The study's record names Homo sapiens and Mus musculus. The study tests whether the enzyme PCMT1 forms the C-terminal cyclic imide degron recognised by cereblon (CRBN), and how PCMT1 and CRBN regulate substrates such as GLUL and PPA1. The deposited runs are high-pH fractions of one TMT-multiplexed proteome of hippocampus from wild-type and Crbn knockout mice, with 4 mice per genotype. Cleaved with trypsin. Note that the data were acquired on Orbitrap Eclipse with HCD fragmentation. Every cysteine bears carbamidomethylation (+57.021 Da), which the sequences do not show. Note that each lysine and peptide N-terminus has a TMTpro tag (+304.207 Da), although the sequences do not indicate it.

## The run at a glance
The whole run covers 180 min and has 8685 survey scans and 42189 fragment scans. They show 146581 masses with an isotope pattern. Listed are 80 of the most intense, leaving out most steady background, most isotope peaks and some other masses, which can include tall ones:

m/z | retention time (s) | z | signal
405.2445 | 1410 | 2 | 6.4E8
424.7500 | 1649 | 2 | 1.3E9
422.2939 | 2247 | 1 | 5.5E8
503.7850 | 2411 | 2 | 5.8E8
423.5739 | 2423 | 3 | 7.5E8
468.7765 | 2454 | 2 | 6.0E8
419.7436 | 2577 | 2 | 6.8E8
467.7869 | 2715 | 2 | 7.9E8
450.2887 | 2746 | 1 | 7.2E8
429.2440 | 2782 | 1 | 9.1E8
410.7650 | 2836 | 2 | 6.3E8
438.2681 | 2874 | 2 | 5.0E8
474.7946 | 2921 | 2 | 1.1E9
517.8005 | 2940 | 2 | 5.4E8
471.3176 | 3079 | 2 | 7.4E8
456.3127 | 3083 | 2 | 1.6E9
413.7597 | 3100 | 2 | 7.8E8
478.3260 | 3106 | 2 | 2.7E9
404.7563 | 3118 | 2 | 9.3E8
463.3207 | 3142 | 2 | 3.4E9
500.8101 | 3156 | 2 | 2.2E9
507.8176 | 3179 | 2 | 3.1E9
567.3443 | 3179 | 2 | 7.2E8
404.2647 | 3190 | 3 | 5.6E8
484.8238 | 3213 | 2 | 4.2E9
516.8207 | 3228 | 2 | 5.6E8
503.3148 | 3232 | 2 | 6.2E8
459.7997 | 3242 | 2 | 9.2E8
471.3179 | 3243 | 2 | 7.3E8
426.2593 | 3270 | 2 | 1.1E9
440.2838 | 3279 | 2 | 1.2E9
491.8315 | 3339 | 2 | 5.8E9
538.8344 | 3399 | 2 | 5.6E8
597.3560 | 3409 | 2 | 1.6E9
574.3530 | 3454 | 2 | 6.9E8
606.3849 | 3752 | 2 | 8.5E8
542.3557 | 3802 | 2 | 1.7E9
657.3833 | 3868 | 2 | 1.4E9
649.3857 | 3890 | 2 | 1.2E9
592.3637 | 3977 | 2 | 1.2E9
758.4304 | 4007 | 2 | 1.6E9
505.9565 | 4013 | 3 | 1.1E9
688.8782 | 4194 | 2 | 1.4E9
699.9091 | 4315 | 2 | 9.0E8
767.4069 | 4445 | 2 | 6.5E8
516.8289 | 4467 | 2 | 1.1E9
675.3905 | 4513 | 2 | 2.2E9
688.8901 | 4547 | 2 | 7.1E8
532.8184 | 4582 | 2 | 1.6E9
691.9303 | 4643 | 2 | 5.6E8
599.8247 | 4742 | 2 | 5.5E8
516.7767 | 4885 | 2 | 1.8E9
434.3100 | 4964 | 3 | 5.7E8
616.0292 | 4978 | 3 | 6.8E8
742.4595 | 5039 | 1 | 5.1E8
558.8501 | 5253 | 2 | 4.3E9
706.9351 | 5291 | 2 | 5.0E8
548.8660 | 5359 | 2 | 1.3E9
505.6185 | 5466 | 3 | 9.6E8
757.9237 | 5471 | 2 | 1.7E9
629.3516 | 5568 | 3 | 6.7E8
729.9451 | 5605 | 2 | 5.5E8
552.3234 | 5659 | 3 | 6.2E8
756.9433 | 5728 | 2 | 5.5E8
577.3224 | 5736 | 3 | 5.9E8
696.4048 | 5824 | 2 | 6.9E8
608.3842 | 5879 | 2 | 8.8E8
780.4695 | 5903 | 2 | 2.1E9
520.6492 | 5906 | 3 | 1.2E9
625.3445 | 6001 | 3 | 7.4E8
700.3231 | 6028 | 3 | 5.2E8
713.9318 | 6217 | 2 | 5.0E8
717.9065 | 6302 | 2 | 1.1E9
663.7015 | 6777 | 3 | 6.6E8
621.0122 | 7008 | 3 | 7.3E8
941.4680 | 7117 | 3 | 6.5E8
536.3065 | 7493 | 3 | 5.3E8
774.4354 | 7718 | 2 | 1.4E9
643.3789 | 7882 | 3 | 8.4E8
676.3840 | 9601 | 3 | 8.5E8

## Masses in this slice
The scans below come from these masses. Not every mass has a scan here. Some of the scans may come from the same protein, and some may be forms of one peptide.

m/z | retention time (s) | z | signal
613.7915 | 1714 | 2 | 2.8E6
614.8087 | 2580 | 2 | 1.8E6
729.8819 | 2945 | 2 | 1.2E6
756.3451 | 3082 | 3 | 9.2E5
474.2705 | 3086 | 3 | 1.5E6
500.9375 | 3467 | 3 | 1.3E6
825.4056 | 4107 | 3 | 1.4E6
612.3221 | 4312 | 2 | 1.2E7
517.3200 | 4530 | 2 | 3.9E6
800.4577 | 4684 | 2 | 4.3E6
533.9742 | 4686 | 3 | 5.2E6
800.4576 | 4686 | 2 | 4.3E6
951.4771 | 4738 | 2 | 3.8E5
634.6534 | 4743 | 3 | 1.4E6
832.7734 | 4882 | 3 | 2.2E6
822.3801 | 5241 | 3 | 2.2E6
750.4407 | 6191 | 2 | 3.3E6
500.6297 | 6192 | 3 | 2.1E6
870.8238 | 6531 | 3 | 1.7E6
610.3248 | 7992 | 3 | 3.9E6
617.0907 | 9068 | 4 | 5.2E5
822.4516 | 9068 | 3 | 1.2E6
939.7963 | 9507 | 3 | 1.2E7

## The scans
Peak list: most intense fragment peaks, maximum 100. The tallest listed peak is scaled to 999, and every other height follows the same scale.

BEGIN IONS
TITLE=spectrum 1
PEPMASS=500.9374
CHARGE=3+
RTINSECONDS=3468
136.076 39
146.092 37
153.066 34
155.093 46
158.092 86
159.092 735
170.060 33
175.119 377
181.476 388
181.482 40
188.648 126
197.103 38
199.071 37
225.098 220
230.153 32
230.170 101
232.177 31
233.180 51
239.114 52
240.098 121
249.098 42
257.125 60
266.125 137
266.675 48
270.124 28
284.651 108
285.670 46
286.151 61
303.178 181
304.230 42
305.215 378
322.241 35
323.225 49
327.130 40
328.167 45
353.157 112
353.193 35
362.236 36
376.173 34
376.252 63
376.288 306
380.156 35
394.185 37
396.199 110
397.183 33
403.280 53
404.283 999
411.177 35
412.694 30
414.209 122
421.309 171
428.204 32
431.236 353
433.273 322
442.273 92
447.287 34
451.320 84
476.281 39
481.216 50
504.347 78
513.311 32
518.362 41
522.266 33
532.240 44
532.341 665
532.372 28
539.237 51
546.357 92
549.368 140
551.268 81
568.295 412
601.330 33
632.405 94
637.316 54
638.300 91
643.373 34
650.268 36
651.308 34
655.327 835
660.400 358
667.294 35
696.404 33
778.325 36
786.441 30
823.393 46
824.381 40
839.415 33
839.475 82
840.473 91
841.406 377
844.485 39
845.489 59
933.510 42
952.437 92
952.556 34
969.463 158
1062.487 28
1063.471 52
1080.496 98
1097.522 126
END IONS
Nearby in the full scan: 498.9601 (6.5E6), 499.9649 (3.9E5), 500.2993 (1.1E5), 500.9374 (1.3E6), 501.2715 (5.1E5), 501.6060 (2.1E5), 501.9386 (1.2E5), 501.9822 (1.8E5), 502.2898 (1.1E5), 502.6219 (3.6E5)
Possible identities:
1. VQQWSHQQR [very high]
Fragment matches: 158.092 is y1-NH3, 159.092 is immonium W, 175.119 is y1, 197.103 is int. SH-CO, 225.098 is int. SH, 257.125 is int. QQ, 266.125 is int. HQ, 284.651 is y4^2, 286.151 is y2-NH3, 303.178 is y2, 305.215 is cleaved tag, 328.167 is y5^2, 353.157 is int. SHQ, 376.288 is a1, 394.185 is int. HQQ, 404.283 is b1, 411.177 is int. WSH, 412.694 is y6-NH3^2, 414.209 is y3-NH3, 431.236 is y3, 481.216 is int. SHQQ, 504.347 is a2, 532.341 is b2, 539.237 is int. QWSH, 551.268 is y4-NH3, 568.295 is y4, 632.405 is a3, 637.316 is y5-H2O, 638.300 is y5-NH3, 643.373 is b3-NH3, 655.327 is y5, 660.400 is b3, 823.393 is y6-H2O, 824.381 is y6-NH3, 841.406 is y6, 933.510 is b5, 952.437 is y7-NH3, 969.463 is y7, 1080.496 is y8-NH3, 1097.522 is y8

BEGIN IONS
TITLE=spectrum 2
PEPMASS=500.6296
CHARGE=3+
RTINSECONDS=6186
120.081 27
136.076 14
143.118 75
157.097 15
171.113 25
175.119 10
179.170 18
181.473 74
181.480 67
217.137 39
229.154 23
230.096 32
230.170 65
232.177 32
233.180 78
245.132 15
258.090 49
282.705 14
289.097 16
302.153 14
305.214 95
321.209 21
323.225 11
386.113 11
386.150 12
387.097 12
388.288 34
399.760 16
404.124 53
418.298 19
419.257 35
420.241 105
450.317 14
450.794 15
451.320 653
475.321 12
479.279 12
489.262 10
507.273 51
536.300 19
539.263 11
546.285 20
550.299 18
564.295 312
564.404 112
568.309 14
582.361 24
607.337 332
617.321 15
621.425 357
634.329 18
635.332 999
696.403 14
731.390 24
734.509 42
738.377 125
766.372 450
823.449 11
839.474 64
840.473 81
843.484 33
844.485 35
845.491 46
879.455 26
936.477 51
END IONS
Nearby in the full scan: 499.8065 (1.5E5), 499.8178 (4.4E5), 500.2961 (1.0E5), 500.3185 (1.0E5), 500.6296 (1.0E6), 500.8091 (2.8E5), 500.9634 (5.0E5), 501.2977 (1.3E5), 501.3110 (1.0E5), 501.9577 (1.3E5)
Possible identities:
1. DSGAMLGLK [very high]
Fragment matches: 143.118 is int. LG-CO, 171.113 is int. LG, 217.137 is int. ML-CO, 245.132 is int. ML, 282.705 is y2^2, 302.153 is int. MLG, 305.214 is cleaved tag, 420.241 is b1, 451.320 is y1, 479.279 is a2, 489.262 is b2-H2O, 507.273 is b2, 536.300 is a3, 546.285 is b3-H2O, 564.295 is b3, 564.404 is y2, 607.337 is a4, 617.321 is b4-H2O, 621.425 is y3, 635.332 is b4, 734.509 is y4, 738.377 is a5, 766.372 is b5, 879.455 is b6, 936.477 is b7

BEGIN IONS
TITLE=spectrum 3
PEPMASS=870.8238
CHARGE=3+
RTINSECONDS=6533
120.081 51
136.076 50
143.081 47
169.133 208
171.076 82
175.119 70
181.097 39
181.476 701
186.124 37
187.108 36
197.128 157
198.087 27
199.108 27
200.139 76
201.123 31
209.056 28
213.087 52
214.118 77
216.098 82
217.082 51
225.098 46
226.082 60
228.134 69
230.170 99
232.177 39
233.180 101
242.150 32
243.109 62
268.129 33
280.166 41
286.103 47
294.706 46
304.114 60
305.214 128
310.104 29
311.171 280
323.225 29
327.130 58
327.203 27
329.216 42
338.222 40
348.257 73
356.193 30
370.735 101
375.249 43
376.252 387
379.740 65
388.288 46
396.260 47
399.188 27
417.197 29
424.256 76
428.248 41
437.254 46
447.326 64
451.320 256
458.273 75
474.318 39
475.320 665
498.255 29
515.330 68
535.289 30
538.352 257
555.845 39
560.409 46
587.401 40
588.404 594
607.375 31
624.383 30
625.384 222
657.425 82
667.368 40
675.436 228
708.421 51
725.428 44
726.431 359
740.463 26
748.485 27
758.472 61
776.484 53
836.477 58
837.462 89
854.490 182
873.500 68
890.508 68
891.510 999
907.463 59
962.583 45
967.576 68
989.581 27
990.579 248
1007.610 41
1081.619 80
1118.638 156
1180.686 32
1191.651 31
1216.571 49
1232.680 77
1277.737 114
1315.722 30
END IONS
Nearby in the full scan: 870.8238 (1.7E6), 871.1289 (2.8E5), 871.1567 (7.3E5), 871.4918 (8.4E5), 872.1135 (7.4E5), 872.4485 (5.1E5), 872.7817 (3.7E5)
Possible identities:
1. AVLSTDVQNTPVNLQTSSK [very high]
Fragment matches: 169.133 is int. PV-CO, 181.097 is int. TP-H2O, 186.124 is int. VN-CO, 197.128 is int. PV, 198.087 is int. NT-H2O, 199.108 is int. TP, 200.139 is int. VQ-CO, 201.123 is int. LS, 214.118 is int. VN, 216.098 is int. NT, 217.082 is int. TD, 228.134 is int. VQ, 242.150 is int. LQ, 243.109 is int. QN, 286.103 is int. STD-H2O, 304.114 is int. STD, 305.214 is cleaved tag, 311.171 is int. PVN, 327.203 is int. VNL, 348.257 is a1, 356.193 is int. NLQ, 376.252 is b1, 417.197 is int. LSTD, 424.256 is int. PVNL, 447.326 is a2, 451.320 is y1, 475.320 is b2, 538.352 is y2, 560.409 is a3, 588.404 is b3, 607.375 is y3-H2O, 625.384 is y3, 657.425 is b4-H2O, 675.436 is b4, 708.421 is y4-H2O, 726.431 is y4, 748.485 is a5, 758.472 is b5-H2O, 776.484 is b5, 836.477 is y5-H2O, 837.462 is y5-NH3, 854.490 is y5, 873.500 is b6-H2O, 891.510 is b6, 962.583 is a7, 967.576 is y6, 990.579 is b7, 1081.619 is y7, 1118.638 is b8, 1180.686 is y8, 1232.680 is b9, 1277.737 is y9, 1315.722 is b10-H2O

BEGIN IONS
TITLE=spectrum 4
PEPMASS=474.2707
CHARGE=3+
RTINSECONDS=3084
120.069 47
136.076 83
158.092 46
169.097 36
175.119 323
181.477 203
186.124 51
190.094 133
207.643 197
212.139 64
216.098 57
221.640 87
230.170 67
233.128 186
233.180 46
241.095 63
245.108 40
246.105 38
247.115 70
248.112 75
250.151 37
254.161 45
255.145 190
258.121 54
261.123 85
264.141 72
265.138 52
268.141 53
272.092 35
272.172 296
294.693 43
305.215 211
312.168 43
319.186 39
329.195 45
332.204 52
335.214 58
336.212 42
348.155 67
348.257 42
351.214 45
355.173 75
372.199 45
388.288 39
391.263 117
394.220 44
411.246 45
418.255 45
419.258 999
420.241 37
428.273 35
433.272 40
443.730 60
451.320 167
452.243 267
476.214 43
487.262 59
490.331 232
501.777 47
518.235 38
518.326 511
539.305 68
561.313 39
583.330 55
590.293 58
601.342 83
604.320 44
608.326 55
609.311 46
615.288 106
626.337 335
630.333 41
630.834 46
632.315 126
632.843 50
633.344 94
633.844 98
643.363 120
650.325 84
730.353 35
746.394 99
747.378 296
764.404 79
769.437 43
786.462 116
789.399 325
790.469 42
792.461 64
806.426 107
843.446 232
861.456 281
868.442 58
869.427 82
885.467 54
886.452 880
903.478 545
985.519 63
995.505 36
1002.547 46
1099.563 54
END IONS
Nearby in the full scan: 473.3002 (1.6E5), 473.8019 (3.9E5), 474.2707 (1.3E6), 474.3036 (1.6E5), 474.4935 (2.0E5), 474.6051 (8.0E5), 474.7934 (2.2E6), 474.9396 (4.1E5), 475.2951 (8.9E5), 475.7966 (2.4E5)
Possible identities:
1. NVPYSQRPR [very high]
Fragment matches: 136.076 is immonium Y, 158.092 is y1-NH3, 175.119 is y1, 216.098 is int. SQ, 233.128 is int. PY-CO, 254.161 is y2-H2O, 255.145 is y2-NH3, 261.123 is int. PY, 272.172 is y2, 305.215 is cleaved tag, 348.155 is int. PYS, 372.199 is int. SQR, 391.263 is a1, 411.246 is y3-NH3, 419.258 is b1, 428.273 is y3, 443.730 is y7-NH3^2, 452.243 is y7^2, 476.214 is int. PYSQ, 490.331 is a2, 501.777 is y8^2, 518.326 is b2, 539.305 is y4-NH3, 626.337 is y5-NH3, 632.315 is int. PYSQR, 643.363 is y5, 789.399 is y6-NH3, 806.426 is y6, 885.467 is y7-H2O, 886.452 is y7-NH3, 903.478 is y7, 985.519 is y8-NH3, 1002.547 is y8

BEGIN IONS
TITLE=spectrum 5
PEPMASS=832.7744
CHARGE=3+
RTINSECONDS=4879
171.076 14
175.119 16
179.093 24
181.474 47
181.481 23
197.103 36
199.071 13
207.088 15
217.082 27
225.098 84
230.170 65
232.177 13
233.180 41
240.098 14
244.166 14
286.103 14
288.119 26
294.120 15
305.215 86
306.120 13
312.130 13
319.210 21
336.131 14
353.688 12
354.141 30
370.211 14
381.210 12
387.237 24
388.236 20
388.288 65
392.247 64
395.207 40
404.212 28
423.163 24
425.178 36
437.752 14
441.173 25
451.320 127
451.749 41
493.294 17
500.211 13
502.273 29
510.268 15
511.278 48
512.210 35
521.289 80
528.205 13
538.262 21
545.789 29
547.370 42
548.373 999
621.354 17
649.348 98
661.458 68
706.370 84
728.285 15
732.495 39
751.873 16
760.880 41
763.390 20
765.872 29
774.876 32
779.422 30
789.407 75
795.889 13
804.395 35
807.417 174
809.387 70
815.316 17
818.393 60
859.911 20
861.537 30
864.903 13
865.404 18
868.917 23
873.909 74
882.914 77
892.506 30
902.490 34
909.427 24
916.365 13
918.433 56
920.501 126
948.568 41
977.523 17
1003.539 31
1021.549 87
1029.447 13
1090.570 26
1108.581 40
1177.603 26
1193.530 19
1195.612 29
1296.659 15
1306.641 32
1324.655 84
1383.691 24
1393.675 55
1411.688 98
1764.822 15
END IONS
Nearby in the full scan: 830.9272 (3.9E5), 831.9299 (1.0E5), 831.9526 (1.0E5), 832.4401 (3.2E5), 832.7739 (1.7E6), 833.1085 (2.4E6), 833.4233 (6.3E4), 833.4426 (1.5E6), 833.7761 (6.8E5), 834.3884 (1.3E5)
Possible identities:
1. SEQGTLTSSESHSEAIPK [very high]
Fragment matches: 197.103 is int. SH-CO, 199.071 is int. SE-H2O, 207.088 is int. SH-H2O, 217.082 is int. SE, 225.098 is int. SH, 288.119 is int. SEA, 294.120 is int. SHS-H2O, 305.215 is cleaved tag, 312.130 is int. SHS, 336.131 is int. ESH-H2O, 354.141 is int. ESH, 392.247 is b1, 425.178 is int. HSEA, 441.173 is int. SESH, 451.320 is y1, 493.294 is a2, 521.289 is b2, 548.373 is y2, 621.354 is a3, 649.348 is b3, 661.458 is y3, 706.370 is b4, 732.495 is y4, 765.872 is b12-H2O^2, 774.876 is b12^2, 779.422 is a5, 789.407 is b5-H2O, 807.417 is b5, 809.387 is b13-H2O^2, 818.393 is b13^2, 861.537 is y5, 873.909 is b14-H2O^2, 882.914 is b14^2, 892.506 is a6, 902.490 is b6-H2O, 909.427 is b15-H2O^2, 918.433 is b15^2, 920.501 is b6, 948.568 is y6, 1003.539 is b7-H2O, 1021.549 is b7, 1090.570 is b8-H2O, 1108.581 is b8, 1177.603 is b9-H2O, 1195.612 is b9, 1296.659 is a10, 1306.641 is b10-H2O, 1324.655 is b10, 1383.691 is a11, 1393.675 is b11-H2O, 1411.688 is b11, 1764.822 is b14

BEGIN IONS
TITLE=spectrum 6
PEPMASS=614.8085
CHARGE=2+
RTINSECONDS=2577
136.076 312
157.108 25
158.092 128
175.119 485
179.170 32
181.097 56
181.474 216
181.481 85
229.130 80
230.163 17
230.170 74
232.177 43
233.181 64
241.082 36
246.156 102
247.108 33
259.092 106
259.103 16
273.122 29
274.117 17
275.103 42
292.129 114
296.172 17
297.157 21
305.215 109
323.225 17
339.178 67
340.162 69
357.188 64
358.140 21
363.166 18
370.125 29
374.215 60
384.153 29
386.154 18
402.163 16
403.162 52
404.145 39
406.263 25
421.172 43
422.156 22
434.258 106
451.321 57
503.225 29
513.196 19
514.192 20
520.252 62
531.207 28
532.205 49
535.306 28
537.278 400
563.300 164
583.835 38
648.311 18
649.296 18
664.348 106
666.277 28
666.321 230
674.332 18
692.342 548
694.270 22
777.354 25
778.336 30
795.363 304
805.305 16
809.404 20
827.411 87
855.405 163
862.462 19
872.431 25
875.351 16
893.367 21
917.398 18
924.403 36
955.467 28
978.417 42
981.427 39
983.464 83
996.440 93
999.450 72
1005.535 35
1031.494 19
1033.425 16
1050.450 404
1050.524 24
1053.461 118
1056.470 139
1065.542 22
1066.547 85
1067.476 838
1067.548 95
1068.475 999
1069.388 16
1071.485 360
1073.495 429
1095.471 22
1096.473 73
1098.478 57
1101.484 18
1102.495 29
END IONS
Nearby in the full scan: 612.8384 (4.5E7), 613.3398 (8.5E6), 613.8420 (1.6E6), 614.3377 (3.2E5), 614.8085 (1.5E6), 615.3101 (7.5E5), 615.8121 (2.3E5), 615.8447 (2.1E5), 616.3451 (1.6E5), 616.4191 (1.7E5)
Possible identities:
1. EEEYQAR [very high]
Fragment matches: 136.076 is immonium Y, 157.108 is y1-H2O, 158.092 is y1-NH3, 175.119 is y1, 229.130 is y2-NH3, 246.156 is y2, 305.215 is cleaved tag, 357.188 is y3-NH3, 363.166 is int. YQA, 374.215 is y3, 403.162 is int. EYQ-H2O, 404.145 is int. EEY-H2O, 406.263 is a1, 421.172 is int. EYQ, 422.156 is int. EEY, 434.258 is b1, 520.252 is y4-NH3, 535.306 is a2, 537.278 is y4, 563.300 is b2, 648.311 is y5-H2O, 649.296 is y5-NH3, 664.348 is a3, 666.321 is y5, 674.332 is b3-H2O, 692.342 is b3, 777.354 is y6-H2O, 778.336 is y6-NH3, 795.363 is y6, 827.411 is a4, 855.405 is b4, 955.467 is a5, 983.464 is b5

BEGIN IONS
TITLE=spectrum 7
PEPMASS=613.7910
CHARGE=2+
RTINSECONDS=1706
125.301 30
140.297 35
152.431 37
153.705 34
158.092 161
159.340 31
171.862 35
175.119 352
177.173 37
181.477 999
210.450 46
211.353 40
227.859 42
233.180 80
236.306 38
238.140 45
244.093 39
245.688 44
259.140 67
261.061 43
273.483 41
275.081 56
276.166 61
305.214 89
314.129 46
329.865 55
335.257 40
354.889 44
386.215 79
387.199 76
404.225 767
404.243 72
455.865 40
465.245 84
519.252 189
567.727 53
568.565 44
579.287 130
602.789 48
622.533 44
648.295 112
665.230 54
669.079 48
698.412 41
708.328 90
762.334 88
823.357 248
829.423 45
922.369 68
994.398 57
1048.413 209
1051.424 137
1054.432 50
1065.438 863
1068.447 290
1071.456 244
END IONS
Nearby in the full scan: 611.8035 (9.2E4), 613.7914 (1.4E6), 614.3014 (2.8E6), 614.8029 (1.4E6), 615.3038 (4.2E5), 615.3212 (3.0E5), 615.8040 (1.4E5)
Possible identities:
1. CNEDQTR [very high]
Fragment matches: 158.092 is y1-NH3, 175.119 is y1, 259.140 is y2-NH3, 276.166 is y2, 305.214 is cleaved tag, 386.215 is y3-H2O, 387.199 is y3-NH3, 404.225 is y3, 465.245 is b1, 519.252 is y4, 579.287 is b2, 648.295 is y5, 708.328 is b3, 762.334 is y6, 823.357 is b4

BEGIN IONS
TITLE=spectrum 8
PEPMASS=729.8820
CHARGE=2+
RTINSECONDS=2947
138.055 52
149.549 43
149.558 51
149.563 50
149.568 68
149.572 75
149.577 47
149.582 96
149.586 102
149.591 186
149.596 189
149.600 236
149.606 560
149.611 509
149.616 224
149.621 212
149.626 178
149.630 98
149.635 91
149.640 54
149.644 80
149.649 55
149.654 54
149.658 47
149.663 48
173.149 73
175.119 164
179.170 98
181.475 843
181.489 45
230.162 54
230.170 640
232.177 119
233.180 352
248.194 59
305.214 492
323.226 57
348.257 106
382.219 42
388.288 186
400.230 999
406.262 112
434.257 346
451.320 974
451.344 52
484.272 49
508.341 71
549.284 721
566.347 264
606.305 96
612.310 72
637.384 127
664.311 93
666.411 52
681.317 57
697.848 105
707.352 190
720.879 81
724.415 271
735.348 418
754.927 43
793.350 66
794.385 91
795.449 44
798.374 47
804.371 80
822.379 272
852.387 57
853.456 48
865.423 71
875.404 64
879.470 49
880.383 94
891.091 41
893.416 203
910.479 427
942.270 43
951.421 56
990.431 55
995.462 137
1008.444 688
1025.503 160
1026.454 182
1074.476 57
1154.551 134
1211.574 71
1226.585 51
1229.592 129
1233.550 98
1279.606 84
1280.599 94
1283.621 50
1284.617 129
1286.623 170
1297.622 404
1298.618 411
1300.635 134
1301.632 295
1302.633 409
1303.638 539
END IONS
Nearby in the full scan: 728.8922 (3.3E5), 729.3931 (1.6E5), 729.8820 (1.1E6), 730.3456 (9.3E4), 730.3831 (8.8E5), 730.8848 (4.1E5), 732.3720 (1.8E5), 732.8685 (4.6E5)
Possible identities:
1. EDGESADK [very high]
Fragment matches: 305.214 is cleaved tag, 406.262 is a1, 434.257 is b1, 451.320 is y1, 549.284 is b2, 566.347 is y2, 606.305 is b3, 637.384 is y3, 707.352 is a4, 720.879 is precursor-H2O^2, 724.415 is y4, 735.348 is b4, 794.385 is a5, 804.371 is b5-H2O, 822.379 is b5, 853.456 is y5, 865.423 is a6, 875.404 is b6-H2O, 893.416 is b6, 910.479 is y6, 990.431 is b7-H2O, 1008.444 is b7, 1025.503 is y7

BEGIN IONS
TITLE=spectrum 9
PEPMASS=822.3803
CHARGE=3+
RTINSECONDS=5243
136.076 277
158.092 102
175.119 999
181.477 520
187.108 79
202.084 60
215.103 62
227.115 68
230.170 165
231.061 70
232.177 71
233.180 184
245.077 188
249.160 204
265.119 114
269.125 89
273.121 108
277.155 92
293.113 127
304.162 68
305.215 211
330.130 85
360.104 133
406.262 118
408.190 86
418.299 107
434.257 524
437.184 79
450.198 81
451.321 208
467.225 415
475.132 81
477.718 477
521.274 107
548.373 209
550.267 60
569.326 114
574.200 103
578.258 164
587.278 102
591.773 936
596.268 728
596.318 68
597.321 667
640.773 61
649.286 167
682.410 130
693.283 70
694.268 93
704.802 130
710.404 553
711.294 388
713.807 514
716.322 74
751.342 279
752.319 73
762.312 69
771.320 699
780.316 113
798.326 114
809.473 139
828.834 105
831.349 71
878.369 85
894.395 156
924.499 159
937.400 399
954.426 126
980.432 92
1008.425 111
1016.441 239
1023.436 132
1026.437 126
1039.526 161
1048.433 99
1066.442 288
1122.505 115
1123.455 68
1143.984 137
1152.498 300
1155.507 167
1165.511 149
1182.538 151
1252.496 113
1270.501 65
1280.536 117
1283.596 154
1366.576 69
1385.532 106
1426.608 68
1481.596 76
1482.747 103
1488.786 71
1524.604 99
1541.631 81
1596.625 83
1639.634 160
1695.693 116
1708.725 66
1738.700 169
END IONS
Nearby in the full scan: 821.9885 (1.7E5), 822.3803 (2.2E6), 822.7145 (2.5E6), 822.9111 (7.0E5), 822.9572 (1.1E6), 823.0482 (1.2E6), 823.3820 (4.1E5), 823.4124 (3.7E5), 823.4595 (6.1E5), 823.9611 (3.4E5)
Possible identities:
1. EYIVDDEDVESRDEYER [very high]
Fragment matches: 136.076 is immonium Y, 158.092 is y1-NH3, 175.119 is y1, 187.108 is int. VD-CO, 215.103 is int. VD, 231.061 is int. DD, 245.077 is int. DE, 249.160 is int. YI-CO, 265.119 is int. EY-CO, 277.155 is int. YI, 293.113 is int. EY, 304.162 is y2, 305.215 is cleaved tag, 330.130 is int. VDD, 360.104 is int. DDE, 406.262 is a1, 434.257 is b1, 450.198 is y3-NH3, 467.225 is y3, 475.132 is int. DDED, 477.718 is y7^2, 569.326 is a2, 578.258 is y4-H2O, 591.773 is y9^2, 596.268 is y4, 597.321 is b2, 640.773 is y10-NH3^2, 649.286 is y10^2, 682.410 is a3, 693.283 is y5-H2O, 694.268 is y5-NH3, 704.802 is y11-H2O^2, 710.404 is b3, 711.294 is y5, 713.807 is y11^2, 762.312 is y12-H2O^2, 771.320 is y12^2, 809.473 is b4, 828.834 is y13^2, 878.369 is y14^2, 924.499 is b5, 937.400 is y7-NH3, 954.426 is y7, 1016.441 is y16^2, 1039.526 is b6, 1066.442 is y8-NH3, 1165.511 is y9-NH3, 1182.538 is y9, 1280.536 is y10-NH3, 1283.596 is b8, 1426.608 is y11, 1524.604 is y12-NH3, 1541.631 is y12, 1639.634 is y13-NH3, 1738.700 is y14-NH3

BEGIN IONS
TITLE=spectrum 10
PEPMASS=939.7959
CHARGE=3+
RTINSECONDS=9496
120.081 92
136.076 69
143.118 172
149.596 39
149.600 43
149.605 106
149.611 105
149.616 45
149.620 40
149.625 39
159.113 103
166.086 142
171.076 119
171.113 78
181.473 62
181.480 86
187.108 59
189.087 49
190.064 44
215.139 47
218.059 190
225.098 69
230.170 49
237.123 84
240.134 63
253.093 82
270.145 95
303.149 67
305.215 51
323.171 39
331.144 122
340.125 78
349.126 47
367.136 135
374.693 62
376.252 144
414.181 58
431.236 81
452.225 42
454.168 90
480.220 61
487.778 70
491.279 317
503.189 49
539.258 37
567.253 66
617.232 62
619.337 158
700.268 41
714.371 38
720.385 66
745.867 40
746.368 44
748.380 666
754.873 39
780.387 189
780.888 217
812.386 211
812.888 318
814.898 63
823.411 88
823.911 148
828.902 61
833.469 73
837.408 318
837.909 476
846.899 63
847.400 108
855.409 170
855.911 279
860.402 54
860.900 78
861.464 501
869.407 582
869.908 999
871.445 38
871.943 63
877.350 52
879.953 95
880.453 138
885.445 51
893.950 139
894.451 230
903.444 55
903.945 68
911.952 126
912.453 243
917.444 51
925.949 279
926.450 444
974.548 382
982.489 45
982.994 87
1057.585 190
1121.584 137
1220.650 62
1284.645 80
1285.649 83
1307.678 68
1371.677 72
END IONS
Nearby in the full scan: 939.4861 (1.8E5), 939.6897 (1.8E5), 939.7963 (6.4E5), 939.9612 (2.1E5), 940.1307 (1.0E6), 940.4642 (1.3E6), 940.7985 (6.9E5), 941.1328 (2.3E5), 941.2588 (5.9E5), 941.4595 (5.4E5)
Possible identities:
1. ADQELLM(+15.99)YSHDNIICGITSVAF [very high]
Fragment matches: 120.081 is immonium F, 136.076 is immonium Y, 166.086 is y1, 237.123 is y2, 305.215 is cleaved tag, 331.144 is int. ICG, 340.125 is int. SHD, 367.136 is int. HDN, 376.252 is b1, 454.168 is int. SHDN, 480.220 is int. HDNI, 491.279 is b2, 503.189 is int. YSHD, 619.337 is b3, 720.385 is a4, 745.867 is b10-H2O^2, 746.368 is b10-H2O^2 13C, 748.380 is b4, 754.873 is b10^2, 812.386 is b11^2, 812.888 is b11^2 13C, 833.469 is a5, 860.402 is b12-H2O^2, 860.900 is b12-NH3^2, 861.464 is b5, 869.407 is b12^2, 869.908 is b12^2 13C, 917.444 is b13-NH3^2, 925.949 is b13^2, 926.450 is b13^2 13C, 974.548 is b6, 982.489 is b14^2, 982.994 is b14^2 13C, 1057.585 is b7-CH4SO, 1121.584 is b7, 1220.650 is b8-CH4SO, 1284.645 is b8, 1285.649 is b8 13C, 1307.678 is b9-CH4SO, 1371.677 is b9

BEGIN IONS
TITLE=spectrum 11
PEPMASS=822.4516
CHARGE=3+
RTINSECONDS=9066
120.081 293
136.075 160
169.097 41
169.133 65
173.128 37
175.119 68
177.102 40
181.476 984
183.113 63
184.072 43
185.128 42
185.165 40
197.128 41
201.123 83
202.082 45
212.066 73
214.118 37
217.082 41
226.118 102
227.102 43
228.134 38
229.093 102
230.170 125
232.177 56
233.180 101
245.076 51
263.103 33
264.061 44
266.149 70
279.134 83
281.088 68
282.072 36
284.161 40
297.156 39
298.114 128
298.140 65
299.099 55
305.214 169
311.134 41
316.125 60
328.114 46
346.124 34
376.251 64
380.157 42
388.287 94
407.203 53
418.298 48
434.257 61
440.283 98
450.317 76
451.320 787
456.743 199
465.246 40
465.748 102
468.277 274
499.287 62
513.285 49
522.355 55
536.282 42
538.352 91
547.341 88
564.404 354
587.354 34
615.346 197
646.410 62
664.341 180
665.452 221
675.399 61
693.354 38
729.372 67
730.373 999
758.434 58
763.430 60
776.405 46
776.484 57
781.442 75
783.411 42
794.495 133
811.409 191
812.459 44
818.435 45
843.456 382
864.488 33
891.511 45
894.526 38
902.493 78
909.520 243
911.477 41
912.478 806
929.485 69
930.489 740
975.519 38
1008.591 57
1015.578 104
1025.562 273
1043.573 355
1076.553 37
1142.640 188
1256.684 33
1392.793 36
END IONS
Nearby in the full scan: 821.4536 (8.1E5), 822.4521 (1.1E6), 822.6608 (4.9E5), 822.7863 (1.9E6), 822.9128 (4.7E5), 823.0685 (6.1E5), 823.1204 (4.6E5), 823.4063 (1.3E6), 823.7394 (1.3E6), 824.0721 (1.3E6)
Possible identities:
1. YFDLSLVNNSVDETLK [very high]
Fragment matches: 120.081 is immonium F, 136.075 is immonium Y, 173.128 is int. LS-CO, 183.113 is int. LS-H2O, 184.072 is int. NS-H2O, 201.123 is int. LS, 202.082 is int. NS, 214.118 is int. VN, 217.082 is int. DE-CO, 229.093 is int. NN, 245.076 is int. DE, 263.103 is int. FD, 298.114 is int. NNS-H2O, 305.214 is cleaved tag, 316.125 is int. NNS, 328.114 is int. DET-H2O, 346.124 is int. DET, 440.283 is a1, 451.320 is y1, 468.277 is b1, 564.404 is y2, 587.354 is a2, 615.346 is b2, 665.452 is y3, 730.373 is b3, 776.484 is y4-H2O, 794.495 is y4, 843.456 is b4, 891.511 is y5-H2O, 902.493 is a5, 909.520 is y5, 912.478 is b5-H2O, 930.489 is b5, 1008.591 is y6, 1015.578 is a6, 1025.562 is b6-H2O, 1043.573 is b6, 1142.640 is b7, 1256.684 is b8

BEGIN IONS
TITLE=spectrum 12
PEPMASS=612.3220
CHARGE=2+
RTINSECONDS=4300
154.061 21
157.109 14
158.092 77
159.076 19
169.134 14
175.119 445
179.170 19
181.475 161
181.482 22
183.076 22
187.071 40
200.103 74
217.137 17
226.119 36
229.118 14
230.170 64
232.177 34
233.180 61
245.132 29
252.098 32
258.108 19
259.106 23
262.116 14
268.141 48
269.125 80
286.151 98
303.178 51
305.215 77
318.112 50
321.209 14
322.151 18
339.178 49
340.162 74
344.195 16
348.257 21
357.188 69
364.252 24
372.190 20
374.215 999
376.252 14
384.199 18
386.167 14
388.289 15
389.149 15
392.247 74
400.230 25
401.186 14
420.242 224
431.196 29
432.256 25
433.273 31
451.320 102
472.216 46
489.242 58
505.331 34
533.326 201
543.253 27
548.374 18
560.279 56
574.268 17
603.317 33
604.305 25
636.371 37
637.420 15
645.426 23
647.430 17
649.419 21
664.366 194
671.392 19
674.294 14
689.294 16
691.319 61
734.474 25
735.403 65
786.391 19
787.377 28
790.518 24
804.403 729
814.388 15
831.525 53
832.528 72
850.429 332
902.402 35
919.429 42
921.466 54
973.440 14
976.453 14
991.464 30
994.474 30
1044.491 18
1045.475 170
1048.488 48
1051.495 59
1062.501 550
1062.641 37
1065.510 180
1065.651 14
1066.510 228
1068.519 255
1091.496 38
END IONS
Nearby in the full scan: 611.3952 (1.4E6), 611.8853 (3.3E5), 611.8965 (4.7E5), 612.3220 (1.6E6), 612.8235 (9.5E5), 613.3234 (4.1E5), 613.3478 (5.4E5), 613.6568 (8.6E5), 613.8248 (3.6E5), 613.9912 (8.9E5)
Possible identities:
1. DLMADAQR [very high]
Fragment matches: 157.109 is y1-H2O, 158.092 is y1-NH3, 159.076 is int. AD-CO, 175.119 is y1, 187.071 is int. AD, 200.103 is int. AQ, 217.137 is int. LM-CO, 245.132 is int. LM, 258.108 is int. ADA, 286.151 is y2-NH3, 303.178 is y2, 305.215 is cleaved tag, 318.112 is int. MAD, 357.188 is y3-NH3, 374.215 is y3, 386.167 is int. ADAQ, 389.149 is int. MADA, 392.247 is a1, 420.242 is b1, 431.196 is int. LMAD, 472.216 is y4-NH3, 489.242 is y4, 505.331 is a2, 533.326 is b2, 543.253 is y5-NH3, 560.279 is y5, 603.317 is precursor-H2O^2, 636.371 is a3, 664.366 is b3, 674.294 is y6-NH3, 691.319 is y6, 735.403 is b4, 786.391 is y7-H2O, 787.377 is y7-NH3, 804.403 is y7, 850.429 is b5, 921.466 is b6

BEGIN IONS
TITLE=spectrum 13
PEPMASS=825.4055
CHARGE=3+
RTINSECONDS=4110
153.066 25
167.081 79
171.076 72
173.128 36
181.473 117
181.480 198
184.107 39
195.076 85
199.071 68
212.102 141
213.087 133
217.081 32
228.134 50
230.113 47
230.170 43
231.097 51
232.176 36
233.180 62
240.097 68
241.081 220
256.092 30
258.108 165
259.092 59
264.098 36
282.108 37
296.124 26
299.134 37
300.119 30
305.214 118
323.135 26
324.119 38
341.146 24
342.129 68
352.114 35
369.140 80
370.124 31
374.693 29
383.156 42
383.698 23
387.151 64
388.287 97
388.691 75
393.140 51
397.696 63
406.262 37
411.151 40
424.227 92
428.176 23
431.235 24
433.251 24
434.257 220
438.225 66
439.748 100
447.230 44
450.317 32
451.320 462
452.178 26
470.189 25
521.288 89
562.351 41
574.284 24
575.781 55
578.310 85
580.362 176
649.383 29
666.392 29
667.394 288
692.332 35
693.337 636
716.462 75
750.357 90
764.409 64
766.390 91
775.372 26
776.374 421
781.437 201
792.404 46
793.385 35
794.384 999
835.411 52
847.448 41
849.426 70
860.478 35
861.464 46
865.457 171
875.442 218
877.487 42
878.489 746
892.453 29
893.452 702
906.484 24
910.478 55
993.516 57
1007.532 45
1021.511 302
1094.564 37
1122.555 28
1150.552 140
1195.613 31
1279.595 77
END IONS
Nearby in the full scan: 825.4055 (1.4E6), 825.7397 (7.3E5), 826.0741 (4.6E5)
Possible identities:
1. ESGDTVQEETSEPNSEK [very high]
Fragment matches: 184.107 is int. PN-CO, 199.071 is int. DT-H2O, 212.102 is int. PN, 213.087 is int. ET-H2O, 217.081 is int. DT, 228.134 is int. VQ, 230.113 is int. QE-CO, 231.097 is int. ET, 240.097 is int. QE-H2O, 241.081 is int. EE-H2O, 258.108 is int. QE, 259.092 is int. EE, 299.134 is int. PNS, 305.214 is cleaved tag, 323.135 is int. EPN-H2O, 341.146 is int. EPN, 369.140 is int. QEE-H2O, 387.151 is int. QEE, 406.262 is a1, 428.176 is int. SEPN, 431.235 is y5-NH3^2, 434.257 is b1, 439.748 is y5^2, 451.320 is y1, 521.288 is b2, 562.351 is y2-H2O, 578.310 is b3, 580.362 is y2, 649.383 is y3-H2O, 667.394 is y3, 693.337 is b4, 764.409 is y4-NH3, 766.390 is a5, 776.374 is b5-H2O, 781.437 is y4, 794.384 is b5, 860.478 is y5-H2O, 861.464 is y5-NH3, 865.457 is a6, 875.442 is b6-H2O, 878.489 is y5, 893.452 is b6, 993.516 is a7, 1007.532 is y6, 1021.511 is b7, 1094.564 is y7, 1122.555 is a8, 1150.552 is b8, 1195.613 is y8, 1279.595 is b9

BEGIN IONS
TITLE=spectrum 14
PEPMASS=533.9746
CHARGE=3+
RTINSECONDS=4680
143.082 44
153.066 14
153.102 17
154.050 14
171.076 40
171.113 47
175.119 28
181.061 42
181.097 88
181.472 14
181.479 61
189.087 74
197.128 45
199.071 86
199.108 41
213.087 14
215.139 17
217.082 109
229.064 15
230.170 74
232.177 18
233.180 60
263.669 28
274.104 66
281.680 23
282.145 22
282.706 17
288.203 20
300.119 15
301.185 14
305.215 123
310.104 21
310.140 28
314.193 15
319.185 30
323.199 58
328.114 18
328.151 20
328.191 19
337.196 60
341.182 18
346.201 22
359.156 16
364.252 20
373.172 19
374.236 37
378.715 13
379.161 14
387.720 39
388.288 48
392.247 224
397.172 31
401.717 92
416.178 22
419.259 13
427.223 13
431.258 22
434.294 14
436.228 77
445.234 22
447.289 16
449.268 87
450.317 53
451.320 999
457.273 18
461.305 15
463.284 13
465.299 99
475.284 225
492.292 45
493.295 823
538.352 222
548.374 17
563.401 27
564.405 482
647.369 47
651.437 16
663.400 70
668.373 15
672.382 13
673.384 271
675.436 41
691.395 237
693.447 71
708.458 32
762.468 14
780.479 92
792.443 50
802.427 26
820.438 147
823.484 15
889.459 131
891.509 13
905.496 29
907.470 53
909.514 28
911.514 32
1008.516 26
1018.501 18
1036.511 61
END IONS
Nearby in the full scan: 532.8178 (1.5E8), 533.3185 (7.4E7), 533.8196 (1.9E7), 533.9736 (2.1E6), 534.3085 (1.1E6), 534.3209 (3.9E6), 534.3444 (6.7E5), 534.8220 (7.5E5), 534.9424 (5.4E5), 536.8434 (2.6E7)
Possible identities:
1. STPTESELK [very high]
Fragment matches: 171.113 is int. TP-CO, 181.097 is int. TP-H2O, 189.087 is int. ES-CO, 199.071 is int. ES-H2O, 199.108 is int. TP, 217.082 is int. ES, 282.706 is y2^2, 305.215 is cleaved tag, 310.140 is int. PTE-H2O, 328.151 is int. PTE, 364.252 is a1, 392.247 is b1, 434.294 is y1-NH3, 451.320 is y1, 465.299 is a2, 475.284 is b2-H2O, 493.295 is b2, 564.405 is y2, 663.400 is a4, 673.384 is b4-H2O, 675.436 is y3-H2O, 691.395 is b4, 693.447 is y3, 762.468 is y4-H2O, 780.479 is y4, 792.443 is a5, 802.427 is b5-H2O, 820.438 is b5, 889.459 is b6-H2O, 891.509 is y5-H2O, 907.470 is b6, 909.514 is y5, 1008.516 is a7, 1018.501 is b7-H2O, 1036.511 is b7

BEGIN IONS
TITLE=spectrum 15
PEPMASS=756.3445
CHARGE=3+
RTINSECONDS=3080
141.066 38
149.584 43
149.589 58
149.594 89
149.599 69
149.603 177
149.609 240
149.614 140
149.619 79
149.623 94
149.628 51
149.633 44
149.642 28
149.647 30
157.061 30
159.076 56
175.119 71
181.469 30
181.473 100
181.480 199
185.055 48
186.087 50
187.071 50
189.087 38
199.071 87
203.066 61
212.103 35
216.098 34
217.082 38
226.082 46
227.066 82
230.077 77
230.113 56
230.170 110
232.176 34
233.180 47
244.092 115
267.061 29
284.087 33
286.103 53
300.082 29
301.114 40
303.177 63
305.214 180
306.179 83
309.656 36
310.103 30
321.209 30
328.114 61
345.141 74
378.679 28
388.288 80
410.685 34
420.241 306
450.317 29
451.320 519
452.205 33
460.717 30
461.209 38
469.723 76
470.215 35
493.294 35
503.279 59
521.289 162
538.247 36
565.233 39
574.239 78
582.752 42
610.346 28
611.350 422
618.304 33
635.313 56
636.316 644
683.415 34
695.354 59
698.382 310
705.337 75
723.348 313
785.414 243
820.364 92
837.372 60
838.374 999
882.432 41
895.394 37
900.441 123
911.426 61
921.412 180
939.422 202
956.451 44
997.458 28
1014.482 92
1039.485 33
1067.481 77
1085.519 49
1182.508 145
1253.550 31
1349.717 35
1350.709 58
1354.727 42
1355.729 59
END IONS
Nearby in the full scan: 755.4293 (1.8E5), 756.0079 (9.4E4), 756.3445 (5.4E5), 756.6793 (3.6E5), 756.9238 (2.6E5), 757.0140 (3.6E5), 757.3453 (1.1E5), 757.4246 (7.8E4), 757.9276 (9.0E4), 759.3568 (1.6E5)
Possible identities:
1. DTDSDTQDANDSSCK [very high]
Fragment matches: 159.076 is int. DA-CO, 185.055 is int. DS-H2O, 186.087 is int. AN, 187.071 is int. DA, 189.087 is int. TD-CO, 199.071 is int. TD-H2O, 203.066 is int. DS, 212.103 is int. TQ-H2O, 216.098 is int. QD-CO, 217.082 is int. TD, 230.077 is int. ND, 230.113 is int. TQ, 244.092 is int. QD, 301.114 is int. DAN, 305.214 is cleaved tag, 306.179 is y2^2, 345.141 is int. DTQ, 420.241 is b1, 451.320 is y1, 493.294 is a2, 503.279 is b2-H2O, 521.289 is b2, 611.350 is y2, 618.304 is b3-H2O, 636.316 is b3, 695.354 is a4, 698.382 is y3, 705.337 is b4-H2O, 723.348 is b4, 785.414 is y4, 820.364 is b5-H2O, 838.374 is b5, 882.432 is y5-H2O, 900.441 is y5, 911.426 is a6, 921.412 is b6-H2O, 939.422 is b6, 997.458 is y6-NH3, 1014.482 is y6, 1039.485 is a7, 1067.481 is b7, 1085.519 is y7, 1182.508 is b8, 1253.550 is b9

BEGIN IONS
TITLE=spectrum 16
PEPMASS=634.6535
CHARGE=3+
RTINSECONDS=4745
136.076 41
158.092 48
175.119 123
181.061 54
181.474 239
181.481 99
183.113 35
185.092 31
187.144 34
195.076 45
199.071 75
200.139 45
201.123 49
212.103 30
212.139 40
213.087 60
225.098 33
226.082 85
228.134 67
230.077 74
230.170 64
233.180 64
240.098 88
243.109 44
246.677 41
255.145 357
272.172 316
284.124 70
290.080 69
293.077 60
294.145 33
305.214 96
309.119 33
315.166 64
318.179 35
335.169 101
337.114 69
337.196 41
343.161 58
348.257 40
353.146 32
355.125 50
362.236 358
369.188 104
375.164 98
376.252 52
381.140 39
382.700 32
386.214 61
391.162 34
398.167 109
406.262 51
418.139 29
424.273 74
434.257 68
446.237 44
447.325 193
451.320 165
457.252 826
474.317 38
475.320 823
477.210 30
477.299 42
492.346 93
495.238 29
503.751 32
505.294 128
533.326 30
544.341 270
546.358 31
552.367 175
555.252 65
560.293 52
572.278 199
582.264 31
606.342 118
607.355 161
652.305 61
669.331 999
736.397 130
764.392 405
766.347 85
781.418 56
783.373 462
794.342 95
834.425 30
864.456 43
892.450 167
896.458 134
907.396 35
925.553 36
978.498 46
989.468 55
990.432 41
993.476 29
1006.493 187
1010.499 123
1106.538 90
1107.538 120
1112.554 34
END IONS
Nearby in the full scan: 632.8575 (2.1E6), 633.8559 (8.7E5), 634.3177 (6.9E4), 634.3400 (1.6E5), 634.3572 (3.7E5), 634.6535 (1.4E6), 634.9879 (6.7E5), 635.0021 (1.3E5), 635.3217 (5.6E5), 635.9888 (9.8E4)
Possible identities:
1. GLCEQNLNPDANPR [very high]
Fragment matches: 158.092 is y1-NH3, 175.119 is y1, 185.092 is int. PD-CO, 200.139 is int. NL-CO, 212.103 is int. NP, 213.087 is int. PD, 228.134 is int. NL, 243.109 is int. QN, 255.145 is y2-NH3, 272.172 is y2, 284.124 is int. PDA, 290.080 is int. CE, 305.214 is cleaved tag, 335.169 is y6^2, 362.236 is b1, 369.188 is y3-NH3, 386.214 is y3, 398.167 is int. NPDA, 418.139 is int. CEQ, 447.325 is a2, 457.252 is y4, 475.320 is b2, 555.252 is y5-NH3, 572.278 is y5, 607.355 is a3, 652.305 is y6-NH3, 669.331 is y6, 736.397 is a4, 764.392 is b4, 766.347 is y7-NH3, 783.373 is y7, 864.456 is a5, 892.450 is b5, 896.458 is y8, 978.498 is a6, 989.468 is b6-NH3, 993.476 is y9-NH3, 1006.493 is b6, 1010.499 is y9

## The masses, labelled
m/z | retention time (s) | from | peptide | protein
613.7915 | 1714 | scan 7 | CNEDQTR | Polr2c
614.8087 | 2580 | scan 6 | EEEYQAR | Rims2
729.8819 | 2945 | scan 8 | EDGESADK | Bcr
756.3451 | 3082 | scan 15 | DTDSDTQDANDSSCK | Dlgap4
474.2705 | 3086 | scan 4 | NVPYSQRPR | Plxna2
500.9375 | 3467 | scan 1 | VQQWSHQQR | Bcr
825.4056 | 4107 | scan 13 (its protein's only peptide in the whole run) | ESGDTVQEETSEPNSEK | Pak1ip1 (rests on one peptide)
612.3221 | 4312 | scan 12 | DLMADAQR | Arsa
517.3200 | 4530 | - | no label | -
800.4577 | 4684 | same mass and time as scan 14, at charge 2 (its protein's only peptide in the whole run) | STPTESELK | Trappc2l (rests on one peptide)
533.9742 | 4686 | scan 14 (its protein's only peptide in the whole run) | STPTESELK | Trappc2l (rests on one peptide)
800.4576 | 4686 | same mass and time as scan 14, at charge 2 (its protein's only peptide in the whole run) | STPTESELK | Trappc2l (rests on one peptide)
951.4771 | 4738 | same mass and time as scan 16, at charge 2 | GLCEQNLNPDANPR | Dlgap4
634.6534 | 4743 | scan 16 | GLCEQNLNPDANPR | Dlgap4
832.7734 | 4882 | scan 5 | SEQGTLTSSESHSEAIPK | Dlgap4
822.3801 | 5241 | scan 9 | EYIVDDEDVESRDEYER | Rims2
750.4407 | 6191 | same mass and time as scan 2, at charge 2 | DSGAMLGLK | Rims2
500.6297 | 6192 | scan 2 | DSGAMLGLK | Rims2
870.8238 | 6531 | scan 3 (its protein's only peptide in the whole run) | AVLSTDVQNTPVNLQTSSK | Phf21a (rests on one peptide)
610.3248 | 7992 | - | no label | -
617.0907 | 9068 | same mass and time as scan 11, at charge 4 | YFDLSLVNNSVDETLK | Mpp1
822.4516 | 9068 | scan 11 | YFDLSLVNNSVDETLK | Mpp1
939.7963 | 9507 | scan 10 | ADQELLM(+15.99)YSHDNIICGITSVAF | Gnb2

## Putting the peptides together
- Scans 1 and 8: 2 peptides of Breakpoint cluster region protein (Bcr, Q6PAJ1). These scans cover residues 567-575 and 988-995 of its 1270 residues.
- Scans 2, 6 and 9: 3 peptides of Regulating synaptic membrane exocytosis protein 2 (Rims2, Q9EQZ7). These scans cover residues 346-362, 366-372 and 683-691 of its 1530 residues.
- Scans 5, 15 and 16: 3 peptides of Disks large-associated protein 4 (Dlgap4, B1AZP2). These scans cover residues 644-661, 713-727 and 862-875 of its 992 residues.